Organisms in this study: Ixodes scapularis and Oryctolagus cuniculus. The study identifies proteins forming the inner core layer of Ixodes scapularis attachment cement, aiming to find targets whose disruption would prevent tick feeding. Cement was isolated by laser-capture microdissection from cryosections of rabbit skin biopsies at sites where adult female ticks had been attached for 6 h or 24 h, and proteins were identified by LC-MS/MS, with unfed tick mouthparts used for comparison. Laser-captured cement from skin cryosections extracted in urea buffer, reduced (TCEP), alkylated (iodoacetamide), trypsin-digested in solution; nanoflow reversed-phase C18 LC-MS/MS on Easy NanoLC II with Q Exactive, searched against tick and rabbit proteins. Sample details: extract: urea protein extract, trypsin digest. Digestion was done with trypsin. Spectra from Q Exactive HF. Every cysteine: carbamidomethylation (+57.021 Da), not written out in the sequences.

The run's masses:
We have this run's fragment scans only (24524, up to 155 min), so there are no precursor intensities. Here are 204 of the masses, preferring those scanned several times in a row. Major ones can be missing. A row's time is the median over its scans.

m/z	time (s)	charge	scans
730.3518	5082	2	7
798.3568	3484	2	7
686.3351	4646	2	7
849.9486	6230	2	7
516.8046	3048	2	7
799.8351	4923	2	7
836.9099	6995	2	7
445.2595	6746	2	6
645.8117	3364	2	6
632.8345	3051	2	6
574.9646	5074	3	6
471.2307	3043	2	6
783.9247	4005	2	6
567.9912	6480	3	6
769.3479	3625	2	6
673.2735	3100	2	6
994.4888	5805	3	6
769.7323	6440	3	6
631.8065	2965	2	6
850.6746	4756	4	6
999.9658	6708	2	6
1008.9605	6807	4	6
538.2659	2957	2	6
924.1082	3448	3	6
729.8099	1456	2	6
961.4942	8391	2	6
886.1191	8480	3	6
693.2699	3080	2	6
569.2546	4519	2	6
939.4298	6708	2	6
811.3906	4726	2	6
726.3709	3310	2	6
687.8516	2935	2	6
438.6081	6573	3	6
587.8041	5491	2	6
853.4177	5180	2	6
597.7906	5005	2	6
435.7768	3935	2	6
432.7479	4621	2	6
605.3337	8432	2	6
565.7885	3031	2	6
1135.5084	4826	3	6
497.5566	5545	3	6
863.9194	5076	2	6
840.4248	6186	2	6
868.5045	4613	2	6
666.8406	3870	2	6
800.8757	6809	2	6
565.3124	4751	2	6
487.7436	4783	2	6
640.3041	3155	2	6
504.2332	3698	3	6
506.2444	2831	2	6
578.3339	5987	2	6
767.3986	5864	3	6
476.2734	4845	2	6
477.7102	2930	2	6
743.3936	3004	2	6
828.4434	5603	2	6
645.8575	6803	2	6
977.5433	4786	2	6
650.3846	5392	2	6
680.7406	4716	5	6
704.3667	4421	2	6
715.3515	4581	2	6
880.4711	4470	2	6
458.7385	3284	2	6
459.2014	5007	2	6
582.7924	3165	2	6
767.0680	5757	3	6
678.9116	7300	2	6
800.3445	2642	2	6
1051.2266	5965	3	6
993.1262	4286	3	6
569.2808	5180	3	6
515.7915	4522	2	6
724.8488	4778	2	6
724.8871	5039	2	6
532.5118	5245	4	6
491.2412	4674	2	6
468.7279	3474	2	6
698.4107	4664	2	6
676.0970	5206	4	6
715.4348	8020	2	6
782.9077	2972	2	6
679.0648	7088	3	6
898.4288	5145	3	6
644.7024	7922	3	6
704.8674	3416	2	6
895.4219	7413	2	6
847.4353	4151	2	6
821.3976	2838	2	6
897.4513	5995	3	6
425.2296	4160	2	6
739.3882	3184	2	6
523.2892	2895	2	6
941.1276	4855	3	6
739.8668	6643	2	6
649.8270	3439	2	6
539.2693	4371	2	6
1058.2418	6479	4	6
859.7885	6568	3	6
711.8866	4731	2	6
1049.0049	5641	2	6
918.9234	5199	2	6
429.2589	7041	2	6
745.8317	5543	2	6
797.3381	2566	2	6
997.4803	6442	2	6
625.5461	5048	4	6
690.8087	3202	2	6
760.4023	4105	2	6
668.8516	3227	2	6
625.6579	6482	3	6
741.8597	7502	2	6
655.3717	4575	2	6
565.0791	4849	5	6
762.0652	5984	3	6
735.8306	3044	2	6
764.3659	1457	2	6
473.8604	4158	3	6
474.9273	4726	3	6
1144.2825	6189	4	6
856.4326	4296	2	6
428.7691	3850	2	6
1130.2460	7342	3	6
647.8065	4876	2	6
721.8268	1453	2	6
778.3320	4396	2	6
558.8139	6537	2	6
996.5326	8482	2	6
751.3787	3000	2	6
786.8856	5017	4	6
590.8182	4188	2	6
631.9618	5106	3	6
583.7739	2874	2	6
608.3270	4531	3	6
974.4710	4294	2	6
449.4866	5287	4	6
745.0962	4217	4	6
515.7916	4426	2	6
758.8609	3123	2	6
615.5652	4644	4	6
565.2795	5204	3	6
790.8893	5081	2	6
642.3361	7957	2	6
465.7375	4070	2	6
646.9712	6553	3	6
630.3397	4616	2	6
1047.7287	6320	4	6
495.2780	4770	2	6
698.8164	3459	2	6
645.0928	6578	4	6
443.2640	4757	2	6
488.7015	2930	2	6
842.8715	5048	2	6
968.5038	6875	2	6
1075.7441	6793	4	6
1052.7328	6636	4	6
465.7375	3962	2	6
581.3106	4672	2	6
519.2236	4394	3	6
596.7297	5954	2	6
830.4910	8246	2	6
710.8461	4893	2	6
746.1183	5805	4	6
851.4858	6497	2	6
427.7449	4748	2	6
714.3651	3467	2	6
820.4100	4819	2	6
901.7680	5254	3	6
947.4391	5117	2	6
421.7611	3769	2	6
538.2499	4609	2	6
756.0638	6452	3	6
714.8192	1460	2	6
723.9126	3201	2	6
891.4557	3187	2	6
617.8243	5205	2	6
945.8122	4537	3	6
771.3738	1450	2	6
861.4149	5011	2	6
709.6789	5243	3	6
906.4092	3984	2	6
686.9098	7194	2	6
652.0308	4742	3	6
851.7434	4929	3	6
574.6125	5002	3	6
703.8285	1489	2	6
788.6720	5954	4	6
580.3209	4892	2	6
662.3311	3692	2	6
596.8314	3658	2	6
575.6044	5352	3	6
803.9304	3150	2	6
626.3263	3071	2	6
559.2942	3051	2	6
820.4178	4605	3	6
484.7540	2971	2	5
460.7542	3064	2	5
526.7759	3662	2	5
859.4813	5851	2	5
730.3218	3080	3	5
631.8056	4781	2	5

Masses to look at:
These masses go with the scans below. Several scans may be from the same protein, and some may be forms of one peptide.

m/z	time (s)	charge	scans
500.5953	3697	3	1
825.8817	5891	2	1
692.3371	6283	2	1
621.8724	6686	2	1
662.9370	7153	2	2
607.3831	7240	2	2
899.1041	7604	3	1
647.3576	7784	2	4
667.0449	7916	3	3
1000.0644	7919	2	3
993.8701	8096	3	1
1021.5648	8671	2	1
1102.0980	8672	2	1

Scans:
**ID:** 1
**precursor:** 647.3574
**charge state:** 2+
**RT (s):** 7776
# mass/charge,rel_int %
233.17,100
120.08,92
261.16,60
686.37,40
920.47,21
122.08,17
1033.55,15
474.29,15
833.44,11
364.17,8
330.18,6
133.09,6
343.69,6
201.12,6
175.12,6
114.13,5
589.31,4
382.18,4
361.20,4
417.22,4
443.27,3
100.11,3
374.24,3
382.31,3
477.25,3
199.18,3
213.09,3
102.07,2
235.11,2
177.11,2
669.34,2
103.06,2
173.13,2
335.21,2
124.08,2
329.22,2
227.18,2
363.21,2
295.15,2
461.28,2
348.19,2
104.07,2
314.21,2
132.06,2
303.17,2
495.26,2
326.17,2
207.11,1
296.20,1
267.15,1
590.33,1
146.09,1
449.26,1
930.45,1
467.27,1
Top hit: FLLSFPDIWR
Certainty: firm
Alternative assignments: none in contention
Source protein: Putative toll-like receptor 9 (A0A4D5RNU1)
Peak labels: 175.12 (y1+), 361.20 (y2+), 474.29 (y3+), 589.31 (y4+), 686.37 (y5+), 343.69 (y5++), 833.44 (y6+), 417.22 (y6++), 920.47 (y7+), 1033.55 (y8+), 261.16 (b2+), 374.24 (b3+), 461.28 (b4+), 669.34 (y5-NH3+), 443.27 (b4-H2O+), 233.17 (a2+), 173.13 (LS-CO internal), 199.18 (LL-CO internal), 201.12 (LS internal), 207.11 (SF-CO internal), 213.09 (PD internal), 227.18 (LL internal), 235.11 (SF internal), 296.20 (LLS-H2O internal), 314.21 (LLS internal), 326.17 (PDI internal), 330.18 (LSF-H2O internal), 348.19 (LSF internal), 120.08 (Imm-F)

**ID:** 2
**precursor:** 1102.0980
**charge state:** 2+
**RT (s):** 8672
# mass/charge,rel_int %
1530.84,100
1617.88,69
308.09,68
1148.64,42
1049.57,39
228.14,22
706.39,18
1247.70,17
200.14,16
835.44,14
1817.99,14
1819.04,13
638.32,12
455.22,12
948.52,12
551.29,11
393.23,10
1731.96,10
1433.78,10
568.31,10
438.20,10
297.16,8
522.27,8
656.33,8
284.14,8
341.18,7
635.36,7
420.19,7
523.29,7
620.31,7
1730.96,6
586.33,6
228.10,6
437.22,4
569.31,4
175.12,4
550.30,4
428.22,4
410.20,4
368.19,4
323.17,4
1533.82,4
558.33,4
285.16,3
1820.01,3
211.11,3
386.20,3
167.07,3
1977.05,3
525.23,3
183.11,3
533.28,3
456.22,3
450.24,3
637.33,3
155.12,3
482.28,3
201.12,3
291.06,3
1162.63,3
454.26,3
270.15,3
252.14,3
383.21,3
Top hit: NLGTSISPWVVTLEALEAFR
Certainty: firm
Alternative assignments: none in contention
Source protein: Fumarylacetoacetase (IscW_ISCW020196, B7Q0D4)
Peak labels: 175.12 (y1+), 393.23 (y3+), 522.27 (y4+), 635.36 (y5+), 706.39 (y6+), 835.44 (y7+), 948.52 (y8+), 1049.57 (y9+), 1148.64 (y10+), 1247.70 (y11+), 1433.78 (y12+), 1530.84 (y13+), 1617.88 (y14+), 1730.96 (y15+), 1817.99 (y16+), 228.14 (b2+), 285.16 (b3+), 386.20 (b4+), 586.33 (b6+), 211.11 (b2-NH3+), 368.19 (b4-H2O+), 455.22 (b5-H2O+), 456.22 (b5-NH3+), 568.31 (b6-H2O+), 569.31 (b6-NH3+), 656.33 (b7-NH3+), 200.14 (a2+), 558.33 (a6+), 183.11 (SI-H2O internal), 201.12 (SI internal), 284.14 (PW internal), 383.21 (PWV internal), 482.28 (PWVV internal), 1731.96 (y15+ isotope)

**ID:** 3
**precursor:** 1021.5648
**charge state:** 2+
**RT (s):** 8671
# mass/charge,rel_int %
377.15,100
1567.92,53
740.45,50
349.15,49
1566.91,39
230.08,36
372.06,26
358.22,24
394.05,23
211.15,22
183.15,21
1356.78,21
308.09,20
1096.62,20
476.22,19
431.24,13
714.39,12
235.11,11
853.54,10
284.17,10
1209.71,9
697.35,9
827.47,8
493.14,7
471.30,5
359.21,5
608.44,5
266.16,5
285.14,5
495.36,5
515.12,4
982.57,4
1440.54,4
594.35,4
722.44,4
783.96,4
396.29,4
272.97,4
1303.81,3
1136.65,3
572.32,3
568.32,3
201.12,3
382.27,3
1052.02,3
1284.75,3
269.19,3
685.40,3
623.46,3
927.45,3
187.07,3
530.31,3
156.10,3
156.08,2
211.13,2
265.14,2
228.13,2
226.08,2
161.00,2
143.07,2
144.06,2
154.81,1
Top hit: [Carbamyl]-ADFVPIFLNEIPLVFHK
Certainty: good
Alternative assignments: none in contention
Source protein: Acetyl-CoA hydrolase, putative (IscW_ISCW023591, B7QJI4)
Peak labels: 284.17 (y2+), 431.24 (y3+), 530.31 (y4+), 740.45 (y6+), 853.54 (y7+), 982.57 (y8+), 1096.62 (y9+), 1209.71 (y10+), 1356.78 (y11+), 1566.91 (y13+), 783.96 (y13++), 230.08 (b2+), 377.15 (b3+), 476.22 (b4+), 266.16 (y2-H2O+), 349.15 (a3+), 183.15 (PI-CO internal), 211.15 (PI internal), 228.13 (LN internal), 285.14 (FH internal), 358.22 (PIF internal), 471.30 (PIFL internal), 594.35 (PLVFH internal), 714.39 (PIFLNE internal), 1567.92 (y13+ isotope)

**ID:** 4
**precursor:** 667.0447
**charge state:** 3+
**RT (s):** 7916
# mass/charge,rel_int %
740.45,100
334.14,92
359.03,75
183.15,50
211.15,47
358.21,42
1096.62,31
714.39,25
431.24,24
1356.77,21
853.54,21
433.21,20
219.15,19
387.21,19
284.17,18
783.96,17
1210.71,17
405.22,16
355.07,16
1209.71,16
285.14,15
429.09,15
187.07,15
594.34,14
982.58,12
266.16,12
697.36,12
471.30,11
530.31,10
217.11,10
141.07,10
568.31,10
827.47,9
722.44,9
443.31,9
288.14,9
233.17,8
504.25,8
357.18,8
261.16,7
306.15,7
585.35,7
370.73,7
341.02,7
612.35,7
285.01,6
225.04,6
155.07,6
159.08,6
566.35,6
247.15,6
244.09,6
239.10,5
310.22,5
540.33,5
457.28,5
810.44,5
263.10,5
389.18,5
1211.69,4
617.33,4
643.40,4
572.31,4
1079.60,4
Compared with scan 3, this peptide measures about 43.00 Da lighter. The peaks in common include that scan's y4+, y6+, y7+, y8+, y9+, y10+, y11+ and y13++. Moved by the same mass: that scan's b2+ to 187.07, b3+ to 334.14, b4+ to 433.21.
Top hit: ADFVPIFLNEIPLVFHK
Certainty: firm
Alternative assignments: none in contention
Source protein: Acetyl-CoA hydrolase, putative (IscW_ISCW023591, B7QJI4)
Peak labels: 284.17 (y2+), 431.24 (y3+), 530.31 (y4+), 643.40 (y5+), 740.45 (y6+), 370.73 (y6++), 853.54 (y7+), 982.58 (y8+), 1096.62 (y9+), 1209.71 (y10+), 1356.77 (y11+), 783.96 (y13++), 187.07 (b2+), 334.14 (b3+), 433.21 (b4+), 266.16 (y2-H2O+), 1079.60 (y9-NH3+), 159.08 (a2+), 306.15 (a3+), 405.22 (a4+), 183.15 (PI-CO internal), 211.15 (PI internal), 219.15 (FV-CO internal), 233.17 (IF-CO internal), 244.09 (NE internal), 247.15 (FV internal), 261.16 (IF internal), 263.10 (DF internal), 285.14 (FH internal), 310.22 (VPI internal), 357.18 (LNE internal), 358.21 (PIF internal), 457.28 (FVPI internal), 471.30 (PIFL internal), 504.25 (FLNE internal), 585.35 (PIFLN internal), 594.34 (PLVFH internal), 714.39 (PIFLNE internal), 1210.71 (y10+ isotope)

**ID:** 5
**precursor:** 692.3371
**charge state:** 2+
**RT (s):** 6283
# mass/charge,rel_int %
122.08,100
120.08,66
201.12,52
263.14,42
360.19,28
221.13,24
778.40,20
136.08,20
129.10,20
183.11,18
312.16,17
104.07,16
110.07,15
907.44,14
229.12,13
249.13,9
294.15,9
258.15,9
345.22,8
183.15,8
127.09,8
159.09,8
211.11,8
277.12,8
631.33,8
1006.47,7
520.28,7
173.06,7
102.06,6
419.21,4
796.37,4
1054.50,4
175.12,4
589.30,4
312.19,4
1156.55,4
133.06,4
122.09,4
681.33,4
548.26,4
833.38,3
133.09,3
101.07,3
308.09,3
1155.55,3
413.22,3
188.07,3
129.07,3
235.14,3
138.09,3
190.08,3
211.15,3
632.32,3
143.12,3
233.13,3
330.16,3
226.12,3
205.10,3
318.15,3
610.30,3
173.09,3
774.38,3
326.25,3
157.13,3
Top hit: EVTFEFRDPPF
Certainty: firm
Alternative assignments: none in contention
Source protein: 40S ribosomal protein S7 (A0A4D5RKP8)
Peak labels: 263.14 (y2+), 360.19 (y3+), 631.33 (y5+), 778.40 (y6+), 907.44 (y7+), 1054.50 (y8+), 1155.55 (y9+), 229.12 (b2+), 330.16 (b3+), 211.11 (b2-H2O+), 312.16 (b3-H2O+), 1006.47 (b8-H2O+), 102.06 (a1+), 201.12 (a2+), 221.13 (TF-CO internal), 249.13 (TF internal), 277.12 (FE internal), 419.21 (FRD internal), 120.08 (Imm-F), 1156.55 (y9+ isotope)

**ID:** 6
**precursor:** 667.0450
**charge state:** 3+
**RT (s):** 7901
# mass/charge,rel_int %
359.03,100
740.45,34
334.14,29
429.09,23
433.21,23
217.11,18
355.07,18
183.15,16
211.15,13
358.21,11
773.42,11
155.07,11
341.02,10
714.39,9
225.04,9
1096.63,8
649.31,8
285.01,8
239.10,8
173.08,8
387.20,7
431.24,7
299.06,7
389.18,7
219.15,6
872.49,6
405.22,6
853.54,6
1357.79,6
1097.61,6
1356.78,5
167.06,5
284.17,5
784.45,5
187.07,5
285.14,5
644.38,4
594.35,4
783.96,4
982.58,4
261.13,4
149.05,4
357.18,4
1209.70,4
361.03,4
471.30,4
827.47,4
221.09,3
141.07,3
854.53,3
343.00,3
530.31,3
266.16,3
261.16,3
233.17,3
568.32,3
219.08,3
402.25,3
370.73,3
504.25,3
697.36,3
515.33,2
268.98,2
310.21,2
The same precursor as scan 4 and at about the same time. The peaks in common include that scan's y6+, y6++, y7+, y8+, y9+, y10+, y11+ and y13++.
Top hit: ADFVPIFLNEIPLVFHK
Certainty: firm
Alternative assignments: none in contention
Source protein: Acetyl-CoA hydrolase, putative (IscW_ISCW023591, B7QJI4)
Peak labels: 284.17 (y2+), 431.24 (y3+), 530.31 (y4+), 740.45 (y6+), 370.73 (y6++), 853.54 (y7+), 982.58 (y8+), 1096.63 (y9+), 1209.70 (y10+), 1356.78 (y11+), 783.96 (y13++), 187.07 (b2+), 334.14 (b3+), 433.21 (b4+), 266.16 (y2-H2O+), 405.22 (a4+), 310.21 (VPI internal), 357.18 (LNE internal), 358.21 (PIF internal), 471.30 (PIFL internal), 504.25 (FLNE internal), 594.35 (PLVFH internal), 714.39 (PIFLNE internal), 1357.79 (y11+ isotope)

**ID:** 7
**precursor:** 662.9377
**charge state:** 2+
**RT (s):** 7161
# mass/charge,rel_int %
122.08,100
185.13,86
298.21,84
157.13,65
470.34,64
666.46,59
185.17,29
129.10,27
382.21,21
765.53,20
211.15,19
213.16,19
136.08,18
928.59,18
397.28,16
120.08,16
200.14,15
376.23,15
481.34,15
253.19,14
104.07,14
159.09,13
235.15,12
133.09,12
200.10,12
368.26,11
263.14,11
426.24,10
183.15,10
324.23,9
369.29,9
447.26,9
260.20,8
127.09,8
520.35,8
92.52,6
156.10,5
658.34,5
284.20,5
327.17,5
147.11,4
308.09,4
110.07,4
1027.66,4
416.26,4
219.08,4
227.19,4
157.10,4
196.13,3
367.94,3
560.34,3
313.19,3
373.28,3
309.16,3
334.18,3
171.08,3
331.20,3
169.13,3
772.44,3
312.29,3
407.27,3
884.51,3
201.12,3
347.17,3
Top hit: AILVYVPVPLLK
Certainty: firm
Alternative assignments: none in contention
Source protein: 40S ribosomal protein S7 (A0A4D5RKP8)
Peak labels: 147.11 (y1+), 260.20 (y2+), 373.28 (y3+), 470.34 (y4+), 666.46 (y6+), 765.53 (y7+), 928.59 (y8+), 1027.66 (y9+), 185.13 (b2+), 298.21 (b3+), 397.28 (b4+), 560.34 (b5+), 129.10 (y1-H2O+), 157.13 (a2+), 369.29 (a4+), 183.15 (PL-CO internal), 185.17 (LV-CO internal), 211.15 (PL internal), 213.16 (LV internal), 235.15 (VY-CO internal), 263.14 (VY internal), 324.23 (PLL internal), 376.23 (LVY internal), 407.27 (PVPL internal), 520.35 (PVPLL internal), 136.08 (Imm-Y)

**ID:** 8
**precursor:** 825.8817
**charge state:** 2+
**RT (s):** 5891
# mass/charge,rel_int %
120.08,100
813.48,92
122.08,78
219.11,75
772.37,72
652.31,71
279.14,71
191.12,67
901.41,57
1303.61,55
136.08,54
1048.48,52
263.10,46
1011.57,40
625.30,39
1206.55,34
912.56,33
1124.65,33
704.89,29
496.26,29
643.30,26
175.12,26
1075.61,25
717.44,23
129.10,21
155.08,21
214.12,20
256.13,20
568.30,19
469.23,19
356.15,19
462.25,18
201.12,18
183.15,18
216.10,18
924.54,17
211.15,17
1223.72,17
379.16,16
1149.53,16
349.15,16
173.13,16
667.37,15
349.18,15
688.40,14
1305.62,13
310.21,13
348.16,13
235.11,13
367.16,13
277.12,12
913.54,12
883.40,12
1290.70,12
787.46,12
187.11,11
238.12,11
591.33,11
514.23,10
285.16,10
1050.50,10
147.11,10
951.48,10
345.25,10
Top hit: FAEPGTFEFEFSSR
Certainty: firm
Alternative assignments: none in contention
Source protein: Proline and glutamine-rich splicing factor (SFPQ), putative (IscW_ISCW001739, B7P595)
Peak labels: 175.12 (y1+), 349.18 (y3+), 496.26 (y4+), 625.30 (y5+), 772.37 (y6+), 901.41 (y7+), 1048.48 (y8+), 1149.53 (y9+), 1206.55 (y10+), 1303.61 (y11+), 652.31 (y11++), 219.11 (b2+), 348.16 (b3+), 883.40 (y7-H2O+), 643.30 (y11-H2O++), 191.12 (a2+), 155.08 (PG internal), 235.11 (FS internal), 238.12 (PGT-H2O internal), 256.13 (PGT internal), 277.12 (FE internal), 120.08 (Imm-F)
Likely also present: FDVSQYVPEEIVVK (2+), giving 147.11 (y1+), 263.10 (b2+), 345.25 (y3+), 813.48 (y7+), 1075.61 (y9+), 1290.70 (y11+)

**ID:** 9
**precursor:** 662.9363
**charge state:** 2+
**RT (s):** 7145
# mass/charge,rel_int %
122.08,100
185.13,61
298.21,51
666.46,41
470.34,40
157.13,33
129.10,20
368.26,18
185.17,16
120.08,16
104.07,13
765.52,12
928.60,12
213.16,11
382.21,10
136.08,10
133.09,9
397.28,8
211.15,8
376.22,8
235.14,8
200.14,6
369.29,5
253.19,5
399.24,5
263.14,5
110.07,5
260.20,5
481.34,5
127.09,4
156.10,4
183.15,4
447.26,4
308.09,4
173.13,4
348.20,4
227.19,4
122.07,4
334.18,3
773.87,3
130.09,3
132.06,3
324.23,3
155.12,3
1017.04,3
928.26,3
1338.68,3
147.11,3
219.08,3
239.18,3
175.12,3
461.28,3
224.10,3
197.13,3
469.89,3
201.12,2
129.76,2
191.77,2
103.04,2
The same precursor as scan 7 and at about the same time. Shared peaks include that scan's b3+, b4+, y1+, y2+, y4+, y6+, y7+ and y8+.
Top hit: AILVYVPVPLLK
Certainty: firm
Alternative assignments: none in contention
Source protein: 40S ribosomal protein S7 (A0A4D5RKP8)
Peak labels: 147.11 (y1+), 260.20 (y2+), 470.34 (y4+), 666.46 (y6+), 765.52 (y7+), 928.60 (y8+), 185.13 (b2+), 298.21 (b3+), 397.28 (b4+), 129.10 (y1-H2O+), 130.09 (y1-NH3+), 157.13 (a2+), 369.29 (a4+), 183.15 (PL-CO internal), 185.17 (LV-CO internal), 197.13 (VP internal), 211.15 (PL internal), 213.16 (LV internal), 235.14 (VY-CO internal), 263.14 (VY internal), 324.23 (PLL internal), 376.22 (LVY internal), 136.08 (Imm-Y)

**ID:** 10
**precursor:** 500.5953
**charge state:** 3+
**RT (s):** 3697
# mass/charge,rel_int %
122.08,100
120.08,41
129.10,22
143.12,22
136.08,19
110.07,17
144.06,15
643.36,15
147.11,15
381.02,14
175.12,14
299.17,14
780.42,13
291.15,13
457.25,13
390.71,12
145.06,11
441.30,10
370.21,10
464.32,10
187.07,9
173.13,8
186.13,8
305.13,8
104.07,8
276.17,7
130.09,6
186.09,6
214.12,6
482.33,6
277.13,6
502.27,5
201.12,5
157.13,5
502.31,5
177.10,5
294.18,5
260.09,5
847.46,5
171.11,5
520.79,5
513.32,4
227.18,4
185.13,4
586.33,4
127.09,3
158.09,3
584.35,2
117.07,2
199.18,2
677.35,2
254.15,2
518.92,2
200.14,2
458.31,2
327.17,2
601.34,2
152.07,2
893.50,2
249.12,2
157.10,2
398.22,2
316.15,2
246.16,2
Top hit: SGDTVFIHGAAATPR
Certainty: firm
Alternative assignments: none in contention
Source protein: Acetyl-CoA hydrolase, putative (IscW_ISCW023591, B7QJI4)
Peak labels: 175.12 (y1+), 586.33 (y6+), 643.36 (y7+), 780.42 (y8+), 390.71 (y8++), 893.50 (y9+), 520.79 (y10++), 145.06 (b2+), 260.09 (b3+), 158.09 (y1-NH3+), 214.12 (y4-NH3++), 117.07 (a2+), 316.15 (DTV internal), 398.22 (FIH internal), 110.07 (Imm-H), 120.08 (Imm-F)

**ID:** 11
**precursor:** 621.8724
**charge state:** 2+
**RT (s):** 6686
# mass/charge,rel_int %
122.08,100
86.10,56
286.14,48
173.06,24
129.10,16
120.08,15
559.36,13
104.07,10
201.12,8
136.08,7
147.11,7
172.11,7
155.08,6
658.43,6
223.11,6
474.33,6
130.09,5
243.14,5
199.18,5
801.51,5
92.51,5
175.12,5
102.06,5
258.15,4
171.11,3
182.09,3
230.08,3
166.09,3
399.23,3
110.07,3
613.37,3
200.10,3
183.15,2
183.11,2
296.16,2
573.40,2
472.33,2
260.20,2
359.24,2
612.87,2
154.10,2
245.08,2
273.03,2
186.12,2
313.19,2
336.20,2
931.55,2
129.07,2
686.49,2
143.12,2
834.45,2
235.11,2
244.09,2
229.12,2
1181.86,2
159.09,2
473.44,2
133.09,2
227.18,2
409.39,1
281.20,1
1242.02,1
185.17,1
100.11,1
Top hit: QALEDIVTLLK
Certainty: firm
Alternative assignments: none in contention
Source protein: T-complex protein 1 subunit gamma (A0A4D5S258)
Peak labels: 147.11 (y1+), 260.20 (y2+), 474.33 (y4+), 573.40 (y5+), 686.49 (y6+), 801.51 (y7+), 200.10 (b2+), 313.19 (b3+), 129.10 (y1-H2O+), 130.09 (y1-NH3+), 182.09 (b2-H2O+), 296.16 (b3-NH3+), 172.11 (a2+), 612.87 (parent-H2O++), 613.37 (parent-NH3++), 86.10 (Imm-L/I), 102.06 (Imm-E)

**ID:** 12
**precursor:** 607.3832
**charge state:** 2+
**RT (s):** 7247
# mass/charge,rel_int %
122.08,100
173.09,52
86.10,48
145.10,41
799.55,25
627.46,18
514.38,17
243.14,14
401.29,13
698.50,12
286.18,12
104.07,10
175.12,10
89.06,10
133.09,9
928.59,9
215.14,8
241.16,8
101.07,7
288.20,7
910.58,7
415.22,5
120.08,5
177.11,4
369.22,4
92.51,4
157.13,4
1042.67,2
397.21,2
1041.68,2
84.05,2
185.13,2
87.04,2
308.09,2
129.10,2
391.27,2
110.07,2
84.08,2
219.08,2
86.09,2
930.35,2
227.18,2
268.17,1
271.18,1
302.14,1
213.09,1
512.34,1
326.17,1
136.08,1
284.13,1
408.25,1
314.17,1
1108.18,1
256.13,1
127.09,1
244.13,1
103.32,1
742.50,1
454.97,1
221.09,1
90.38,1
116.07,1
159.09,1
Top hit: TALETAILLLR
Certainty: firm
Alternative assignments: none in contention
Source protein: T-complex protein 1 subunit gamma (A0A4D5S258)
Peak labels: 175.12 (y1+), 288.20 (y2+), 401.29 (y3+), 514.38 (y4+), 627.46 (y5+), 698.50 (y6+), 799.55 (y7+), 928.59 (y8+), 173.09 (b2+), 286.18 (b3+), 415.22 (b4+), 271.18 (y2-NH3+), 391.27 (y7-H2O++), 910.58 (y8-H2O+), 512.34 (y9-H2O++), 268.17 (b3-H2O+), 397.21 (b4-H2O+), 145.10 (a2+), 157.13 (AL-CO internal), 185.13 (AL internal), 215.14 (LE-CO internal), 227.18 (IL internal), 243.14 (LE internal), 284.13 (ETA-H2O internal), 302.14 (ETA internal), 314.17 (ALE internal), 84.05 (Imm-E-H2O), 86.10 (Imm-L/I)

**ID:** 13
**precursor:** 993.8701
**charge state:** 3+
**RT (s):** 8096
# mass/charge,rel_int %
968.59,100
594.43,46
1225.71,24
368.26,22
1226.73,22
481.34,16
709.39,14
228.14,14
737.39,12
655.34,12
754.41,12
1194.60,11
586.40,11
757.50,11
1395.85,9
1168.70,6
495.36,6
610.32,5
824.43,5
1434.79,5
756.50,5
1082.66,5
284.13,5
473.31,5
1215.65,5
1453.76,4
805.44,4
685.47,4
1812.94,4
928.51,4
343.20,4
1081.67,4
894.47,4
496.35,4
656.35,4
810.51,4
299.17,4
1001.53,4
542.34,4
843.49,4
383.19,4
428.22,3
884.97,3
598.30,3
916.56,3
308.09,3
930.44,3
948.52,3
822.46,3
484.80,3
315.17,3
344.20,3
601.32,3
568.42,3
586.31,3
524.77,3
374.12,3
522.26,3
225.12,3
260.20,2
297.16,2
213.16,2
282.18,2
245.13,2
Top hit: NIAENLVDNGATLQMGIGSIPDAVLNVLK
Certainty: firm
Alternative assignments: none in contention
Source protein: Acetyl-CoA hydrolase, putative (IscW_ISCW023591, B7QJI4)
Peak labels: 260.20 (y2+), 473.31 (y4+), 586.40 (y5+), 685.47 (y6+), 756.50 (y7+), 968.59 (y9+), 484.80 (y9++), 1081.67 (y10+), 1168.70 (y11+), 1225.71 (y12+), 1395.85 (y14+), 228.14 (b2+), 299.17 (b3+), 428.22 (b4+), 655.34 (b6+), 754.41 (b7+), 1453.76 (b14+), 737.39 (b7-NH3+), 1194.60 (b12-H2O+), 213.16 (LV internal), 284.13 (PDA internal), 315.17 (GIGS internal), 343.20 (TLQ internal), 383.19 (PDAV internal), 610.32 (PDAVLN internal)

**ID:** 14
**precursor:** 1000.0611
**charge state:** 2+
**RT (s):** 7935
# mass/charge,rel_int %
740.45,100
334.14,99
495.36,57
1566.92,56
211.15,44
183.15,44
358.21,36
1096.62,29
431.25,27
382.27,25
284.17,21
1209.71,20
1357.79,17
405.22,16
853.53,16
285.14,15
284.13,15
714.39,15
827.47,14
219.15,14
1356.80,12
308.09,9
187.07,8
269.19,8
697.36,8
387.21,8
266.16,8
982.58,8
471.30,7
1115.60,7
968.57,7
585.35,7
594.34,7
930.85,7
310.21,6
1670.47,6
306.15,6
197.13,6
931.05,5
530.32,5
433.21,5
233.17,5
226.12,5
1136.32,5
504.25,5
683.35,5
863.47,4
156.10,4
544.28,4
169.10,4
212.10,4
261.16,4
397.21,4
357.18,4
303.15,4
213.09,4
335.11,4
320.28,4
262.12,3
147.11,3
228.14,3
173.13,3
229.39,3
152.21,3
The same neutral mass as scan 4, at another charge and at about the same time. Recurring here: scan 4's y3+, y4+, y6+, y7+, y8+, y9+, y10+ and y11+.
Top hit: ADFVPIFLNEIPLVFHK
Certainty: firm
Alternative assignments: none in contention
Source protein: Acetyl-CoA hydrolase, putative (IscW_ISCW023591, B7QJI4)
Peak labels: 147.11 (y1+), 284.17 (y2+), 431.25 (y3+), 530.32 (y4+), 740.45 (y6+), 853.53 (y7+), 982.58 (y8+), 1096.62 (y9+), 1209.71 (y10+), 1356.80 (y11+), 1566.92 (y13+), 187.07 (b2+), 334.14 (b3+), 433.21 (b4+), 266.16 (y2-H2O+), 306.15 (a3+), 405.22 (a4+), 183.15 (PI-CO internal), 197.13 (VP internal), 211.15 (PI internal), 228.14 (LN internal), 233.17 (IF-CO internal), 261.16 (IF internal), 285.14 (FH internal), 310.21 (VPI internal), 357.18 (LNE internal), 358.21 (PIF internal), 471.30 (PIFL internal), 504.25 (FLNE internal), 585.35 (PIFLN internal), 594.34 (PLVFH internal), 714.39 (PIFLNE internal)

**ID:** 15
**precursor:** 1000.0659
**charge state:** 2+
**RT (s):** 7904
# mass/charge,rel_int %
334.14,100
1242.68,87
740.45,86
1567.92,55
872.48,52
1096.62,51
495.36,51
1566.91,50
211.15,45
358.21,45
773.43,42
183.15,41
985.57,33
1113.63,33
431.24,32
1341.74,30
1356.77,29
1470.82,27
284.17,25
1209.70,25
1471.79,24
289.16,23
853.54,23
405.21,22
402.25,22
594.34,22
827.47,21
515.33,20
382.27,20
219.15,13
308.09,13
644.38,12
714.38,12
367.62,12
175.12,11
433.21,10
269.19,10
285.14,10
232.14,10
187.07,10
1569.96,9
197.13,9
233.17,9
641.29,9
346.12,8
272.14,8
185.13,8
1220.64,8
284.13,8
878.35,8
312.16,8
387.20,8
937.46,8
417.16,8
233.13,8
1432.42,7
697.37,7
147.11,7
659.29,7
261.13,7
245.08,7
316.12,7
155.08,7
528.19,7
The same neutral mass as scan 6, in a different charge state and at about the same time. Shared peaks include that scan's b4+, y2+, y3+, y6+, y7+, y9+, y10+ and y11+.
Top hit: ADFVPIFLNEIPLVFHK
Certainty: firm
Alternative assignments: none in contention
Source protein: Acetyl-CoA hydrolase, putative (IscW_ISCW023591, B7QJI4)
Peak labels: 147.11 (y1+), 284.17 (y2+), 431.24 (y3+), 740.45 (y6+), 853.54 (y7+), 1096.62 (y9+), 1209.70 (y10+), 1356.77 (y11+), 1566.91 (y13+), 187.07 (b2+), 334.14 (b3+), 433.21 (b4+), 405.21 (a4+), 358.21 (PIF internal), 594.34 (PLVFH internal), 714.38 (PIFLNE internal), 1567.92 (y13+ isotope)

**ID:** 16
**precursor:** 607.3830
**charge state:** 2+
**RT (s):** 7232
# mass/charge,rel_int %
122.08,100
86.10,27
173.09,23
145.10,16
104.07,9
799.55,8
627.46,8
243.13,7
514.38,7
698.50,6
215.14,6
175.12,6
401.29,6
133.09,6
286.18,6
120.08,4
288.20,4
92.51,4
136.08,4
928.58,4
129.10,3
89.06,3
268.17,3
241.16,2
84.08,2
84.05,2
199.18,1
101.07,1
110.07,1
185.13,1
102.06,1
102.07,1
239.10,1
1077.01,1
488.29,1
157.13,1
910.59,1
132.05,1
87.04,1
Same precursor as scan 12 and at about the same time. Recurring here: scan 12's y1+, y2+, y3+, y4+, y5+, y6+, y7+ and y8+.
Top hit: TALETAILLLR
Certainty: firm
Alternative assignments: none in contention
Source protein: T-complex protein 1 subunit gamma (A0A4D5S258)
Peak labels: 175.12 (y1+), 288.20 (y2+), 401.29 (y3+), 514.38 (y4+), 627.46 (y5+), 698.50 (y6+), 799.55 (y7+), 928.58 (y8+), 173.09 (b2+), 286.18 (b3+), 268.17 (b3-H2O+), 145.10 (a2+), 157.13 (AL-CO internal), 185.13 (AL internal), 215.14 (LE-CO internal), 243.13 (LE internal), 84.05 (Imm-E-H2O), 86.10 (Imm-L/I), 102.06 (Imm-E)

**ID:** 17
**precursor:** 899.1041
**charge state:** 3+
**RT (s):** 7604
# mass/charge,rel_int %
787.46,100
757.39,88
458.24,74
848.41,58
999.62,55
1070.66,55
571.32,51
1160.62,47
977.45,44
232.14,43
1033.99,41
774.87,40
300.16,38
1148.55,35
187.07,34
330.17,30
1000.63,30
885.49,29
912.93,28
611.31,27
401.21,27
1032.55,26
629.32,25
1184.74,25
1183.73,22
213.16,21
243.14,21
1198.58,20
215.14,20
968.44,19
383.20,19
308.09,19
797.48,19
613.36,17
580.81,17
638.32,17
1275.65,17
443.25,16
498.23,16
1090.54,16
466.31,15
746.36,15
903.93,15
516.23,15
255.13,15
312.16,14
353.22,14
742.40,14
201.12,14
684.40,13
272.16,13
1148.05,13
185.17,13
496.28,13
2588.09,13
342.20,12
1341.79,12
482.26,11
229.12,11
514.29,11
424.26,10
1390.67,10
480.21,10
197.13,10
Top hit: DALTDLLEEFGTDDGAFKGELPEGR
Certainty: firm
Alternative assignments: none in contention
Source protein: Putative transcriptional activator protein pur-beta-like isoform x1 (A0A4D5RIP2)
Peak labels: 232.14 (y2+), 458.24 (y4+), 571.32 (y5+), 757.39 (y7+), 885.49 (y8+), 443.25 (y8++), 1032.55 (y9+), 1160.62 (y11+), 580.81 (y11++), 1275.65 (y12+), 638.32 (y12++), 1390.67 (y13+), 746.36 (y14++), 774.87 (y15++), 848.41 (y16++), 912.93 (y17++), 977.45 (y18++), 1033.99 (y19++), 1090.54 (y20++), 1148.05 (y21++), 1198.58 (y22++), 187.07 (b2+), 300.16 (b3+), 401.21 (b4+), 516.23 (b5+), 629.32 (b6+), 742.40 (b7+), 903.93 (y17-H2O++), 968.44 (y18-H2O++), 383.20 (b4-H2O+), 498.23 (b5-H2O+), 611.31 (b6-H2O+), 272.16 (a3+), 197.13 (LT-H2O internal), 201.12 (DL-CO internal), 215.14 (LT internal), 229.12 (DL internal), 243.14 (LE internal), 312.16 (LTD-H2O internal), 330.17 (LTD internal), 342.20 (DLL internal), 1148.55 (y21++ isotope)
Likely also present: VLIESALAVIPESLLTK (2+), giving 213.16 (b2+), 613.36 (b6+), 787.46 (y7+), 797.48 (b8+), 999.62 (y9+), 1070.66 (y10+), 1183.73 (y11+)

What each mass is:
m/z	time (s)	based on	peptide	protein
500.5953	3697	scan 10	SGDTVFIHGAAATPR	Acetyl-CoA hydrolase, putative (B7QJI4)
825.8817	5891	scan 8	FAEPGTFEFEFSSR	Proline and glutamine-rich splicing factor (SFPQ), putative (B7P595)
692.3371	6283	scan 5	EVTFEFRDPPF	40S ribosomal protein S7 (A0A4D5RKP8)
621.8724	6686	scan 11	QALEDIVTLLK	T-complex protein 1 subunit gamma (A0A4D5S258)
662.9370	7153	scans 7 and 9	AILVYVPVPLLK	40S ribosomal protein S7 (A0A4D5RKP8)
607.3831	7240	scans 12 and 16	TALETAILLLR	T-complex protein 1 subunit gamma (A0A4D5S258)
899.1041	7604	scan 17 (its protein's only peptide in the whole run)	DALTDLLEEFGTDDGAFKGELPEGR	Putative transcriptional activator protein pur-beta-like isoform x1 (A0A4D5RIP2) (rests on one peptide)
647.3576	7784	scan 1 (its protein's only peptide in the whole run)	FLLSFPDIWR	Putative toll-like receptor 9 (A0A4D5RNU1) (rests on one peptide)
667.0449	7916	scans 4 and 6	ADFVPIFLNEIPLVFHK	Acetyl-CoA hydrolase, putative (B7QJI4)
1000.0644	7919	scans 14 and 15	ADFVPIFLNEIPLVFHK	Acetyl-CoA hydrolase, putative (B7QJI4)
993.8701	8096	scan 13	NIAENLVDNGATLQMGIGSIPDAVLNVLK	Acetyl-CoA hydrolase, putative (B7QJI4)
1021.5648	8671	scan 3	[Carbamyl]-ADFVPIFLNEIPLVFHK	Acetyl-CoA hydrolase, putative (B7QJI4)
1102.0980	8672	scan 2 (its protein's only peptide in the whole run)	NLGTSISPWVVTLEALEAFR	Fumarylacetoacetase (B7Q0D4) (rests on one peptide)

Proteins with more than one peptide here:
- Scans 3, 4, 6, 10, 13, 14 and 15: 3 peptides of Acetyl-CoA hydrolase, putative (IscW_ISCW023591, B7QJI4). These scans cover residues 62-76, 136-152 and 242-270 of its 478 residues.
- Scans 5, 7 and 9: 2 peptides of 40S ribosomal protein S7 (A0A4D5RKP8). These scans cover residues 70-81 and 193-203 of its 203 residues.
- Scans 11, 12 and 16: 2 peptides of T-complex protein 1 subunit gamma (A0A4D5S258). These scans cover residues 130-140 and 511-521 of its 553 residues.